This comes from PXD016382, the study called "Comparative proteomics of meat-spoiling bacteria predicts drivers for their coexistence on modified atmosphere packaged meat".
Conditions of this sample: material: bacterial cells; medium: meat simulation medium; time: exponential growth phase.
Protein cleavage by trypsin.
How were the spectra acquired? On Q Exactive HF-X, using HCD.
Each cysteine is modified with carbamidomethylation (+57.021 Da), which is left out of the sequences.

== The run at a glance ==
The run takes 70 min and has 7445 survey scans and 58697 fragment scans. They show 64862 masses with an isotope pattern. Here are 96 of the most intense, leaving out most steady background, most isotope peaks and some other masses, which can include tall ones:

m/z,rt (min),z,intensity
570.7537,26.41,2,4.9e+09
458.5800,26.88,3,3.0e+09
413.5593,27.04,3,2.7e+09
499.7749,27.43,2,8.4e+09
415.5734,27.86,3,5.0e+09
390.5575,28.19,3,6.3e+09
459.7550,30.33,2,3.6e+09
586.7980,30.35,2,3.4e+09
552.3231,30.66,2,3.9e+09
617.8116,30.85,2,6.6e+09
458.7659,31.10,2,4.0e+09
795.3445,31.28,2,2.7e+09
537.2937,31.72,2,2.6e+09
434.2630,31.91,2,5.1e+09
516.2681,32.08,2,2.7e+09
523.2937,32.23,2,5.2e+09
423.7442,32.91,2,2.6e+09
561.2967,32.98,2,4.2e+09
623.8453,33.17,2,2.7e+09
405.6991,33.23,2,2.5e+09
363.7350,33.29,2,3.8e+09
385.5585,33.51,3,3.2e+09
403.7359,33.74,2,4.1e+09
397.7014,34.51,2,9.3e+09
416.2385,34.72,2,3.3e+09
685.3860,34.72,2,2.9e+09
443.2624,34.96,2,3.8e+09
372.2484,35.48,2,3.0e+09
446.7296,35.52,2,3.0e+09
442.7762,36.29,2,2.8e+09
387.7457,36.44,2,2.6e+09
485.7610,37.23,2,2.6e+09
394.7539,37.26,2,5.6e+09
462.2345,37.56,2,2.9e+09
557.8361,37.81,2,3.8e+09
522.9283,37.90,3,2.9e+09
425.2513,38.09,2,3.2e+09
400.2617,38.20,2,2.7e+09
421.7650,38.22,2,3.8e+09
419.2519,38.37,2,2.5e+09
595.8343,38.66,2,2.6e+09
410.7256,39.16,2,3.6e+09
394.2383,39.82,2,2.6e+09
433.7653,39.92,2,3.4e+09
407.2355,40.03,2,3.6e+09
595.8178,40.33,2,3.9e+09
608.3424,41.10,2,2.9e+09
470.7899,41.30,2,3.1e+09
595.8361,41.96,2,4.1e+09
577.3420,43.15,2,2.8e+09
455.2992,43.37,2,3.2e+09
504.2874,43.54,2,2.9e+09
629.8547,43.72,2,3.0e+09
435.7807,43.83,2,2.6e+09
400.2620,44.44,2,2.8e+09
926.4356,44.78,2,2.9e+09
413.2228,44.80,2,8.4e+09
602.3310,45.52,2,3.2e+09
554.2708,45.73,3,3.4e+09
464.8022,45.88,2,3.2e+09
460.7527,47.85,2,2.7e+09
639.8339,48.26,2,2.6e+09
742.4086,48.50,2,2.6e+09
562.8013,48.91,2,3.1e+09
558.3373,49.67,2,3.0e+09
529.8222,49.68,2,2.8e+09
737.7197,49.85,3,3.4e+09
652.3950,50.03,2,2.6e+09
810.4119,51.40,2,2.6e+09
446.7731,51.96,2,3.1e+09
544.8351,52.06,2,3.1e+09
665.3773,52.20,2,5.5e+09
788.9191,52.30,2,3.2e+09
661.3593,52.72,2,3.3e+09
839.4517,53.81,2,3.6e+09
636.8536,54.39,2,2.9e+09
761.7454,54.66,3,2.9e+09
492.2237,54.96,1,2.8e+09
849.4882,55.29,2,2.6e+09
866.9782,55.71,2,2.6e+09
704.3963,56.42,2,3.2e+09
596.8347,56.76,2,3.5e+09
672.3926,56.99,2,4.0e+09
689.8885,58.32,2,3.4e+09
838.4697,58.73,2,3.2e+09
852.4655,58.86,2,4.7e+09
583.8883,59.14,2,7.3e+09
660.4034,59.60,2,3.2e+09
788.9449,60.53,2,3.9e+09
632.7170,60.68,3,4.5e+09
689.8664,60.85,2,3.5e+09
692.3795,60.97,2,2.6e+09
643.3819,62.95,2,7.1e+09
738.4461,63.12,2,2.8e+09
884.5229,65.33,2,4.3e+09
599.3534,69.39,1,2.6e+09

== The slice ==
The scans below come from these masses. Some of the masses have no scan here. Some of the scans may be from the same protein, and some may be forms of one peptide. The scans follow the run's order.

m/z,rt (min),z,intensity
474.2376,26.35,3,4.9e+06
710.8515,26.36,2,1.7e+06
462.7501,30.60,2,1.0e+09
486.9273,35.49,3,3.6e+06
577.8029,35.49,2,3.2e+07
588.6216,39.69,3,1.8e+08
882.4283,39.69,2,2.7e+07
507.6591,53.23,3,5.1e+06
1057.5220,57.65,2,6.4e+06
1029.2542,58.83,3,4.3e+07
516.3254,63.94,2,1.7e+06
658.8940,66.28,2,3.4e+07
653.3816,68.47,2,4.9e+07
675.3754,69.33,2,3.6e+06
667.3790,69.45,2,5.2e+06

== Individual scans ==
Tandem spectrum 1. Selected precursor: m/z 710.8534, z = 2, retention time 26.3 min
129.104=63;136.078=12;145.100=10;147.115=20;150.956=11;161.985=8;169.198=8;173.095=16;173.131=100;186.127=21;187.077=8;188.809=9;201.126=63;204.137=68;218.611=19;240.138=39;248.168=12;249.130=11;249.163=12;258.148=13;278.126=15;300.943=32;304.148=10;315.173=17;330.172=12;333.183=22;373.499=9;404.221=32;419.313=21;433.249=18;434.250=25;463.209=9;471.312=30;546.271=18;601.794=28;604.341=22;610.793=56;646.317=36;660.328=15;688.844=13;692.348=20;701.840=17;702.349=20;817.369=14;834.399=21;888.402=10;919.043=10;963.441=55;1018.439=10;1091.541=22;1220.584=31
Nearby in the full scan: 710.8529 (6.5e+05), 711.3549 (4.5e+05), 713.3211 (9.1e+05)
Fragment matches: y1 +K at 147.115, y2 +G at 204.137, y3 +E at 333.183, y4 +A at 404.221, y6 +SL at 604.341, y8 +DD at 834.399, y9 +E at 963.441, y10 +K at 1091.541, y10(2+) at 546.271, y11 +E at 1220.584, y11(2+) at 610.793, y12(2+) +V at 660.328, b2 +TV at 201.126, b3 +E at 330.172, b6 +KED at 702.349, b7 +D at 817.369, y1-H2O at 129.104, y2-H2O at 186.127, y3-H2O at 315.173, y11-H2O(2+) at 601.794, a2 at 173.131, parent-H2O(2+) at 701.840, int EK-H2O at 240.138, int EK at 258.148
Peptide call: TVEKEDDSLAEGK
How sure: 99%
Lower-ranked matches: none in contention
Source protein: G5 domain-containing protein (CNY62_06125, A0A1D2KGJ2)

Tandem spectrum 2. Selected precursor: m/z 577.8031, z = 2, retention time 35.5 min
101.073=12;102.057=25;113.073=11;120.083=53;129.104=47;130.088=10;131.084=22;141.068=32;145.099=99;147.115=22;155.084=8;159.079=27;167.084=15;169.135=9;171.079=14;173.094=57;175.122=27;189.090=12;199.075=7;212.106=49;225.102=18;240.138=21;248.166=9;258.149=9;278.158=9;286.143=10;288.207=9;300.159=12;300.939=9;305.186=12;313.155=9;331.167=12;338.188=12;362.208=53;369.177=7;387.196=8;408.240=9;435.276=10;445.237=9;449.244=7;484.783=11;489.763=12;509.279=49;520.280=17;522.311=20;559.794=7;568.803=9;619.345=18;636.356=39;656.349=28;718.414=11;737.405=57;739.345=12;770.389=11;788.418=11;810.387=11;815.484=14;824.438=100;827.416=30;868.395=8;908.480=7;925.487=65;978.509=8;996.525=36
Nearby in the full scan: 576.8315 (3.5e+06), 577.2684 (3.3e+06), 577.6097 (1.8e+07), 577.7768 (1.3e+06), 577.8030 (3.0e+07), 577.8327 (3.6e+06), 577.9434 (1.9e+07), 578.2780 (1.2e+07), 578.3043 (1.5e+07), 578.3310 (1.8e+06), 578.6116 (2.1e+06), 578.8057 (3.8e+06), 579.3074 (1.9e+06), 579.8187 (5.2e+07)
Fragment matches: y1 +R at 175.122, y2 +I at 288.207, y3 +F at 435.276, y4 +S at 522.311, y5 +N at 636.356, y6 +T at 737.405, y7 +S at 824.438, y8 +T at 925.487, y9 +A at 996.525, b2 +GT at 159.079, b4 +AT at 331.167, y9-H2O at 978.509, y9-H2O(2+) at 489.763, b2-H2O at 141.068, b3-H2O at 212.106, b4-H2O at 313.155, a2 at 131.084, int TA-CO at 145.099, int TA-H2O at 155.084, int TS-H2O at 171.079, int TA at 173.094, int TS at 189.090, F immonium at 120.083
Peptide call: GTATSTNSFIR
How sure: 99%
Lower-ranked matches: none in contention
Source protein: MFS transporter (CNY62_05755, A0A1D2LGI6)

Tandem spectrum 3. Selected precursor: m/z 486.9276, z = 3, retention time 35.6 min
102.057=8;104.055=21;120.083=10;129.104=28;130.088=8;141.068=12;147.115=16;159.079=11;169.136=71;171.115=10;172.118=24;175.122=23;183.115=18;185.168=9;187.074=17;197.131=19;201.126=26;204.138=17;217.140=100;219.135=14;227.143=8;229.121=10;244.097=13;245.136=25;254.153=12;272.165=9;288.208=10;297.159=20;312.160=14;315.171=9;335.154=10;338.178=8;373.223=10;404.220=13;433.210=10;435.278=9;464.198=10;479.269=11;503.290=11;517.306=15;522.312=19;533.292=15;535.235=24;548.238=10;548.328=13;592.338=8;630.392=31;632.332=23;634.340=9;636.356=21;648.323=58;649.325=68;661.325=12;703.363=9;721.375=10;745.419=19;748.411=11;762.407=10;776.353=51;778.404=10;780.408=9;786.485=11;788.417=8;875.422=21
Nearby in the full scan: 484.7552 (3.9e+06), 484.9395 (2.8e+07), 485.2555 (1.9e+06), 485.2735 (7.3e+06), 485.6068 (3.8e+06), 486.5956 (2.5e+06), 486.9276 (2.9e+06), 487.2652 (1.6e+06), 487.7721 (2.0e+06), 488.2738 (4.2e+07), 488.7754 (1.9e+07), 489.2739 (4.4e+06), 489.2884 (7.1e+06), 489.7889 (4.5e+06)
Fragment matches: y1 +R at 175.122, y2 +I at 288.208, y3 +F at 435.278, y4 +S at 522.312, y5 +N at 636.356, b5 at 533.292, b6 +T at 634.340, b7 +S at 721.375, b7-H2O at 703.363, F immonium at 120.083
Peptide call: FRGTATSTNSFIR selected as M+1
How sure: 90%
Lower-ranked matches: none in contention
Source protein: MFS transporter (CNY62_05755, A0A1D2LGI6)

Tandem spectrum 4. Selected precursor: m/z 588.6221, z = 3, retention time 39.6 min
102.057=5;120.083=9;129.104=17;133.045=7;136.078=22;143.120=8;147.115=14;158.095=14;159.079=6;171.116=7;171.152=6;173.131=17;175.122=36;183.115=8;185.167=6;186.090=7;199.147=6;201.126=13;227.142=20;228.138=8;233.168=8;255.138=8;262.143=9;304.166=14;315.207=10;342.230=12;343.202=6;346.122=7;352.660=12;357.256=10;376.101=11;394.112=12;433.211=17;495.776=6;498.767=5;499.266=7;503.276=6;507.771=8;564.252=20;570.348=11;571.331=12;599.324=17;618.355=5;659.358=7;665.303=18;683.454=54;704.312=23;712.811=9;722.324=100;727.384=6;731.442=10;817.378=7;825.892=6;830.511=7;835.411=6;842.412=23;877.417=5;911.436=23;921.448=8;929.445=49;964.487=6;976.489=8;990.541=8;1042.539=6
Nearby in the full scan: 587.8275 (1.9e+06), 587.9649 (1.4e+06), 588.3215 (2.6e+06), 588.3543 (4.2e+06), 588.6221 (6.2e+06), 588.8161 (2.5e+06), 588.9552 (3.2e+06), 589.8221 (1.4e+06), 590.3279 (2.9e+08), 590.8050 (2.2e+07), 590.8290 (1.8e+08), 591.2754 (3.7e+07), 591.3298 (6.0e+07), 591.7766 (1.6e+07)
Fragment matches: y1 +R at 175.122, y2 +E at 304.166, y3 +E at 433.211, y4 +M at 564.252, y5 +T at 665.303, y6 +G at 722.324, y7 +I at 835.411, y14(2+) at 825.892, b2 +LN at 228.138, b4 +DR at 499.266, b6 +VE at 727.384, b7 +D at 842.412, b8 +S at 929.445, b9 +I at 1042.539, y1-NH3 at 158.095, y6-H2O at 704.312, y6-H2O(2+) at 352.660, y14-NH3(2+) at 817.378, b8-H2O at 911.436, int IG-CO at 143.120, int GT at 159.079, int IG at 171.116, int SI-CO at 173.131, int SI-H2O at 183.115, int SI at 201.126, E immonium at 102.057
Peptide call: LNDRVEDSIGTMEER
How sure: 99%
Lower-ranked matches: none in contention
Source protein: DUF1269 domain-containing protein (BTBSAS_230019, A0A1D2KAT2)

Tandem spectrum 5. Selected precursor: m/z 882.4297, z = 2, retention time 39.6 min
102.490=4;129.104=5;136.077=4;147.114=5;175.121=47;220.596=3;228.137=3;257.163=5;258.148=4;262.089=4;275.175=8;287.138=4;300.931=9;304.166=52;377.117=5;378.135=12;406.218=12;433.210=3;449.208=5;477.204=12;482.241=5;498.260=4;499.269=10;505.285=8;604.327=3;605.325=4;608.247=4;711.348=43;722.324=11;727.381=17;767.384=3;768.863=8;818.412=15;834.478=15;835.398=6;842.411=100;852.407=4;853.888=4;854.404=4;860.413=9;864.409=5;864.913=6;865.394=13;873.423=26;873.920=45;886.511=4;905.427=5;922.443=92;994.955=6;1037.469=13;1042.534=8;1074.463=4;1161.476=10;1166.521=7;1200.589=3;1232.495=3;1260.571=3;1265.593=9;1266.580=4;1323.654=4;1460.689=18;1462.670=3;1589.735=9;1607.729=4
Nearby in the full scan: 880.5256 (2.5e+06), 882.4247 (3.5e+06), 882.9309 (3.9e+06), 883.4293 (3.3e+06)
Same neutral mass as scan 4, at another charge and at about the same time. Shared peaks include scan 4's b4, b6, b7, b9, y1, y2, y3 and y6.
Fragment matches: y1 +R at 175.121, y2 +E at 304.166, y3 +E at 433.210, y6 +GTM at 722.324, y8 +SI at 922.443, y9 +D at 1037.469, y10 +E at 1166.521, y11 +V at 1265.593, y12(2+) +R at 711.348, y13(2+) +D at 768.863, b2 +LN at 228.137, b4 +DR at 499.269, b6 +VE at 727.381, b7 +D at 842.411, b9 +SI at 1042.534, b13 at 1460.689, b14 +E at 1589.735, y2-NH3 at 287.138, b4-NH3 at 482.241, parent-H2O(2+) at 873.423, parent-NH3(2+) at 873.920, int SIG at 258.148
Peptide call: LNDRVEDSIGTMEER
How sure: 99%
Lower-ranked matches: none in contention
Source protein: DUF1269 domain-containing protein (BTBSAS_230019, A0A1D2KAT2)

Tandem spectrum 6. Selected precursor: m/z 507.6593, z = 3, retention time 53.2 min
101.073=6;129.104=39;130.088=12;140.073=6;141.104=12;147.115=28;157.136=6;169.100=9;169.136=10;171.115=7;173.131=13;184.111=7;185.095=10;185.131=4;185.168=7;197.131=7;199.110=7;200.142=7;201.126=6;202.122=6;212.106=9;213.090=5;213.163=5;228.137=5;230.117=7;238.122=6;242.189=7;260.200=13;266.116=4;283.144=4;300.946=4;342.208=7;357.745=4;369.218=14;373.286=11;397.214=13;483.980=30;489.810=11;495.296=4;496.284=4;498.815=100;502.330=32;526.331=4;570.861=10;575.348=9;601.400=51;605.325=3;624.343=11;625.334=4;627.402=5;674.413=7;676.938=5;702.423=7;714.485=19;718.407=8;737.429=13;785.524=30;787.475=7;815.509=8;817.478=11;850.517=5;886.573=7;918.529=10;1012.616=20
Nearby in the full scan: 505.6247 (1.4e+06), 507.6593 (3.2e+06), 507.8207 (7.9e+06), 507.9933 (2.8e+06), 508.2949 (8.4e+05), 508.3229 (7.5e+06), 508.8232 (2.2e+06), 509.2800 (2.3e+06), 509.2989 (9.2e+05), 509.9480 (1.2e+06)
Fragment matches: y1 +K at 147.115, y5 at 575.348, y6 +V at 674.413, y10 at 1012.616, y11(2+) +K at 570.861, y12(2+) +I at 627.402, y13(2+) +V at 676.938, y14(3+) +P at 483.980, b2 +AP at 169.100, y1-H2O at 129.104, y1-NH3 at 130.088, a2 at 141.104
Peptide call: APVIKPGALVSEIVK
How sure: 95%
Lower-ranked matches: none in contention
Source protein: G5 domain-containing protein (CNY62_06125, A0A1D2KGJ2)
Apparently also in the isolation window: QTALVELLK/2 at m/z 507.82, with b2 at 230.117, y2 at 260.200, y3 at 373.286, y4 at 502.330, y5 at 601.400, y6 at 714.485, y7 at 785.524, y8 at 886.573

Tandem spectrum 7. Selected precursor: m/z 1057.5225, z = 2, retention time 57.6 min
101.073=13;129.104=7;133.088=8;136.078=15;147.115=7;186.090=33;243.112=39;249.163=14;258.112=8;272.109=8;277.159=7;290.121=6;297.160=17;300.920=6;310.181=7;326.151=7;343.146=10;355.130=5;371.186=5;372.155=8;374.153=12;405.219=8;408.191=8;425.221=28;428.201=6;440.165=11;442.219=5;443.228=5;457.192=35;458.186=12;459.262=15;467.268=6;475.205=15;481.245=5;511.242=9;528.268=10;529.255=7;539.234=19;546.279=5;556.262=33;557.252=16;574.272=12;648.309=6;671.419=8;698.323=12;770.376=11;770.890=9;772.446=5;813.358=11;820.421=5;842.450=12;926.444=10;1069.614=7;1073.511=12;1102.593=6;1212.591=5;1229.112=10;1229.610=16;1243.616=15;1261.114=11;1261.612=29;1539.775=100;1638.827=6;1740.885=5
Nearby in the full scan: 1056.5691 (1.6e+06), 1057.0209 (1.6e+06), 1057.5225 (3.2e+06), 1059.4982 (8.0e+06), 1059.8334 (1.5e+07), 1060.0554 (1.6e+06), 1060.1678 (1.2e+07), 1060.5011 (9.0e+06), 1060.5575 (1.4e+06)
Fragment matches: y1 +K at 147.115, y2 +Y at 310.181, y5 +CVE at 698.323, y6 +D at 813.358, y7 +L at 926.444, y8 +F at 1073.511, y10 +GL at 1243.616, y13 +PAQ at 1539.775, y14 +V at 1638.827, b2 +NA at 186.090, b3 +G at 243.112, b4 +M at 374.153, b5 +T at 475.205, b6 +V at 574.272, y1-H2O at 129.104, b5-H2O at 457.192, b6-H2O at 556.262, b6-NH3 at 557.252, a6 at 546.279, int GMT-H2O at 272.109, int GMT at 290.121, int PAQ at 297.160, int PAQGL at 467.268, Q immonium at 101.073, Y immonium at 136.078
Peptide call: NAGMTVPAQGLFLDCVEYK selected as M+1
How sure: 99%
Lower-ranked matches: none in contention
Source protein: tRNA pseudouridine synthase A (truA, A0A1D2L4Q8)

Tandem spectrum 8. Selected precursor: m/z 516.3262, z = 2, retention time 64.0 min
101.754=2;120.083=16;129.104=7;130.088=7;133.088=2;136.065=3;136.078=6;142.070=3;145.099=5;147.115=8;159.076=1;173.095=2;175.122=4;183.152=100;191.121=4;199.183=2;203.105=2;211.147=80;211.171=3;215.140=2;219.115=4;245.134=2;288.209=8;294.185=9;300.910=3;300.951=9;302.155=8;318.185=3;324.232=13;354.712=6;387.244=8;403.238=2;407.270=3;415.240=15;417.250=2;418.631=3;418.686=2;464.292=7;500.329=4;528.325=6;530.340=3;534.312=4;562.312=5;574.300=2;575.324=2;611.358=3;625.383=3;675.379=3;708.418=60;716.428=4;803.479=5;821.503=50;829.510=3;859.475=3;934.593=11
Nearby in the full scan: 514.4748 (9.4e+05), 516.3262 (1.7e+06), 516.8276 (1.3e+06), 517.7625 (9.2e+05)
Fragment matches: y1 +K at 147.115, y2 +F at 294.185, y3 +L at 407.270, y4 +G at 464.292, y5 +F at 611.358, y6 +P at 708.418, y6(2+) at 354.712, y7 +L at 821.503, y8 +I at 934.593, b2 +PI at 211.147, b3 +L at 324.232, b6 +PFG at 625.383, y1-H2O at 129.104, y1-NH3 at 130.088, a2 at 183.152, int PF at 245.134, int PFG at 302.155, int FGL at 318.185, int LPFG at 415.240, int PFGLF at 562.312, F immonium at 120.083
Peptide call: PILPFGLFK
How sure: 99%
Lower-ranked matches: none in contention
Source protein: MFS transporter (CNY62_05755, A0A1D2LGI6)

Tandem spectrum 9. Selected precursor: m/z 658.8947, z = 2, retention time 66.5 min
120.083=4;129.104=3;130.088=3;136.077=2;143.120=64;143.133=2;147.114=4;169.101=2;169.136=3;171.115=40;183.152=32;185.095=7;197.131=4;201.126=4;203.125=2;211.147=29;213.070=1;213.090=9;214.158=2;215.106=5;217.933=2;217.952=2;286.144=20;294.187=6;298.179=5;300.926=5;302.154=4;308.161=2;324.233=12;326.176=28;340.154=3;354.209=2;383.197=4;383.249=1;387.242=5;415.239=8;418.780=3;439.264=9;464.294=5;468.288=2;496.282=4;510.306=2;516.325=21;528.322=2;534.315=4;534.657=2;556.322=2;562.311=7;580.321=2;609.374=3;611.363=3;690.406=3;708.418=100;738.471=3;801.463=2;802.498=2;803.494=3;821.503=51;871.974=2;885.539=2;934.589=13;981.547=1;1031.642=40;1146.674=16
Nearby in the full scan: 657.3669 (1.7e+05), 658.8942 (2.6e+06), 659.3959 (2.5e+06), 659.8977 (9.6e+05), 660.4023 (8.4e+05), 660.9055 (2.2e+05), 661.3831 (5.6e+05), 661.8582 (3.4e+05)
Against scan 8, the neutral mass is about 285.14 Da heavier. Recurring here: that scan's y1, y2, y4, y5, y6, y7 and y8. Shifted by that mass: scan 8's b2 to 496.282 (b5 here), b3 to 609.374 (b6 here).
Fragment matches: y1 +K at 147.114, y2 +F at 294.187, y4 +GL at 464.294, y5 +F at 611.363, y6 +P at 708.418, y7 +L at 821.503, y8 +I at 934.589, y9 +P at 1031.642, y9(2+) at 516.325, y10 +D at 1146.674, b2 +AV at 171.115, b3 +D at 286.144, b4 +P at 383.197, b5 +I at 496.282, b6 +L at 609.374, y1-H2O at 129.104, y1-NH3 at 130.088, a2 at 143.120, a5 at 468.288, int PI-CO at 183.152, int DP-CO at 185.095, int PI at 211.147, int DP at 213.090, int VD at 215.106, int PFG at 302.154, int PIL at 324.233, int DPI at 326.176, int LPFG at 415.239, int DPIL at 439.264, int PFGLF at 562.311, F immonium at 120.083
Peptide call: AVDPILPFGLFK
How sure: 99%
Lower-ranked matches: none in contention
Source protein: MFS transporter (CNY62_05755, A0A1D2LGI6)

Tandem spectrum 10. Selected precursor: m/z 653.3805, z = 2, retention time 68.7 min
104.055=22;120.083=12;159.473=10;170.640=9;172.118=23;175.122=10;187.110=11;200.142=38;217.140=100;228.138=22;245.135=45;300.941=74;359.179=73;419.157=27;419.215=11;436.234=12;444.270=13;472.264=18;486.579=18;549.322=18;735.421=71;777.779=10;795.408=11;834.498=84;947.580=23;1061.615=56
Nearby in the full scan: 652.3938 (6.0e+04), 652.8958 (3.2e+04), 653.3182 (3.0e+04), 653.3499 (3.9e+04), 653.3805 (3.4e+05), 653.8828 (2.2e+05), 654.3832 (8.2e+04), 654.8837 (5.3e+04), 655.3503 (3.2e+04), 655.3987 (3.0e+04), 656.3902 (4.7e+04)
Fragment matches: y1 +R at 175.122, y3 +FN at 436.234, y4 +L at 549.322, y6 +SV at 735.421, y7 +V at 834.498, y8 +I at 947.580, y9 +N at 1061.615, b2 +MI at 245.135, b3 +N at 359.179, b4 +I at 472.264, y3-NH3 at 419.215, a2 at 217.140, a4 at 444.270, int VS at 187.110, int IN-CO at 200.142, int IN at 228.138, M immonium at 104.055, F immonium at 120.083
Peptide call: MINIVSVLFNR
How sure: 99%
Lower-ranked matches: none in contention
Source protein: DUF1269 domain-containing protein (BTBSAS_230019, A0A1D2KAT2)

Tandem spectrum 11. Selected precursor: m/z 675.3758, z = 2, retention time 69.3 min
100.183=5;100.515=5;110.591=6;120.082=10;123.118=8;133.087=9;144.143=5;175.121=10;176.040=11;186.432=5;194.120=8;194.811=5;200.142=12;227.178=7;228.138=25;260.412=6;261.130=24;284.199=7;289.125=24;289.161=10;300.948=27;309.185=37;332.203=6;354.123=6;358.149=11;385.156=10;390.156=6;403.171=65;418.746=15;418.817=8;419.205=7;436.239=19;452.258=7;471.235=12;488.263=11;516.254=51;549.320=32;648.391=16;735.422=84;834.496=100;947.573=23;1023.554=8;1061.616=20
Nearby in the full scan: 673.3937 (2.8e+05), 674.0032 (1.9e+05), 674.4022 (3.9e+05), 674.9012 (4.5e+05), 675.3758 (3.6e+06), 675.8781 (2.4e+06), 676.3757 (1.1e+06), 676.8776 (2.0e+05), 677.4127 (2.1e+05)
Relative to scan 10, the neutral mass is about 43.99 Da heavier. Shared peaks include scan 10's y1, y3, y4, y6, y7, y8 and y9. Shifted by that mass: that scan's b2 to 289.125, b3 to 403.171, b4 to 516.254.
Fragment matches: y1 +R at 175.121, y2 +N at 289.161, y3 +F at 436.239, y4 +L at 549.320, y5 +V at 648.391, y6 +S at 735.422, y7 +V at 834.496, y8 +I at 947.573, y9 +N at 1061.616, b1 +[Formyl]-M[Oxidation] at 176.040, b2 +I at 289.125, b3 +N at 403.171, b4 +I at 516.254, y3-NH3 at 419.205, b3-H2O at 385.156, b4-CH4SO at 452.258, a2 at 261.130, a4 at 488.263, int IN-CO at 200.142, int IN at 228.138, F immonium at 120.082
Peptide call: [Formyl]-M[Oxidation]INIVSVLFNR
How sure: 90%
Lower-ranked matches: none in contention
Source protein: DUF1269 domain-containing protein (BTBSAS_230019, A0A1D2KAT2)

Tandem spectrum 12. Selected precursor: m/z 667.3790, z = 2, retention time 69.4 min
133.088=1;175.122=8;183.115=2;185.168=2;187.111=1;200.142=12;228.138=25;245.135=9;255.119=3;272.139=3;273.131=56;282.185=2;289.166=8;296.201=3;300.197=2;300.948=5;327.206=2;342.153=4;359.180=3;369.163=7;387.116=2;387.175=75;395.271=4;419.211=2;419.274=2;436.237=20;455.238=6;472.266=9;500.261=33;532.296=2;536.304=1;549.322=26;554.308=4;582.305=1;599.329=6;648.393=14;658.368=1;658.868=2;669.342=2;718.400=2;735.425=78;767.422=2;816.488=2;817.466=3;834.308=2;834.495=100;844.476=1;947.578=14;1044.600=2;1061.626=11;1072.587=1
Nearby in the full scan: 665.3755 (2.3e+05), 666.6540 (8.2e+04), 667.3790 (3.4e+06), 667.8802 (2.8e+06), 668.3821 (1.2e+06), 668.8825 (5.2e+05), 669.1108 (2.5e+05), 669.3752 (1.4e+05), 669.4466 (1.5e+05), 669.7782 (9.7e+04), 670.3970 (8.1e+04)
Relative to scan 11, this peptide measures about 15.99 Da lighter. The peaks in common include scan 11's y2, y3, y4, y5, y6, y7, y8 and y9. Moved by the same mass: scan 11's b2 to 273.131, b3 to 387.175, b4 to 500.261.
Fragment matches: y1 +R at 175.122, y2 +N at 289.166, y3 +F at 436.237, y4 +L at 549.322, y5 +V at 648.393, y6 +S at 735.425, y7 +V at 834.495, y8 +I at 947.578, y9 +N at 1061.626, b2 +[Formyl]-MI at 273.131, b3 +N at 387.175, b4 +I at 500.261, b5 +V at 599.329, y2-NH3 at 272.139, y3-NH3 at 419.211, y4-NH3 at 532.296, y6-NH3 at 718.400, y7-H2O at 816.488, y7-NH3 at 817.466, y9-NH3 at 1044.600, b2-H2O at 255.119, b3-H2O at 369.163, b5-NH3 at 582.305, b6-NH3 at 669.342, b7-H2O at 767.422, a2 at 245.135, a3 at 359.180, a4 at 472.266, parent-H2O(2+) at 658.368, parent-NH3(2+) at 658.868, int VS at 187.111, int IN-CO at 200.142, int IN at 228.138, int IVS-H2O at 282.185, int IVS at 300.197, int NIV at 327.206
Peptide call: [Formyl]-MINIVSVLFNR
How sure: 80%
Lower-ranked matches: none in contention
Source protein: DUF1269 domain-containing protein (BTBSAS_230019, A0A1D2KAT2), if the peptide is right

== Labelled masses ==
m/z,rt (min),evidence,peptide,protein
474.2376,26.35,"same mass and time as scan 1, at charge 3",TVEKEDDSLAEGK,G5 domain-containing protein (A0A1D2KGJ2)
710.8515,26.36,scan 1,TVEKEDDSLAEGK,G5 domain-containing protein (A0A1D2KGJ2)
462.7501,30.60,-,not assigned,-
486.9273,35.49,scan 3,FRGTATSTNSFIR selected as M+1,MFS transporter (A0A1D2LGI6)
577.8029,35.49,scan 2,GTATSTNSFIR,MFS transporter (A0A1D2LGI6)
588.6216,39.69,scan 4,LNDRVEDSIGTMEER,DUF1269 domain-containing protein (A0A1D2KAT2)
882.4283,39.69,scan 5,LNDRVEDSIGTMEER,DUF1269 domain-containing protein (A0A1D2KAT2)
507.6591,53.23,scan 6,APVIKPGALVSEIVK,G5 domain-containing protein (A0A1D2KGJ2)
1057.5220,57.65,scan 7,NAGMTVPAQGLFLDCVEYK selected as M+1,truA
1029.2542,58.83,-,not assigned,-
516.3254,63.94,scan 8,PILPFGLFK,MFS transporter (A0A1D2LGI6)
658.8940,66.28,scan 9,AVDPILPFGLFK,MFS transporter (A0A1D2LGI6)
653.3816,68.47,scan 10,MINIVSVLFNR,DUF1269 domain-containing protein (A0A1D2KAT2)
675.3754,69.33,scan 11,[Formyl]-M[Oxidation]INIVSVLFNR,DUF1269 domain-containing protein (A0A1D2KAT2)
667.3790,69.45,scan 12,[Formyl]-MINIVSVLFNR (uncertain),"DUF1269 domain-containing protein (A0A1D2KAT2), if the peptide is right"

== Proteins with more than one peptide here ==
- Scans 1 and 6: 2 peptides of G5 domain-containing protein (CNY62_06125, A0A1D2KGJ2). These scans cover residues 49-63 and 133-145 of its 325 residues.
- Scans 2, 3, 8 and 9: 4 peptides of MFS transporter (CNY62_05755, A0A1D2LGI6). These scans cover residues 247-258 and 385-397 of its 495 residues.
- Scans 4, 5, 10 and 11: 2 peptides of DUF1269 domain-containing protein (BTBSAS_230019, A0A1D2KAT2). These scans cover residues 1-11 and 175-189 of its 196 residues. Scan 12 may belong here too.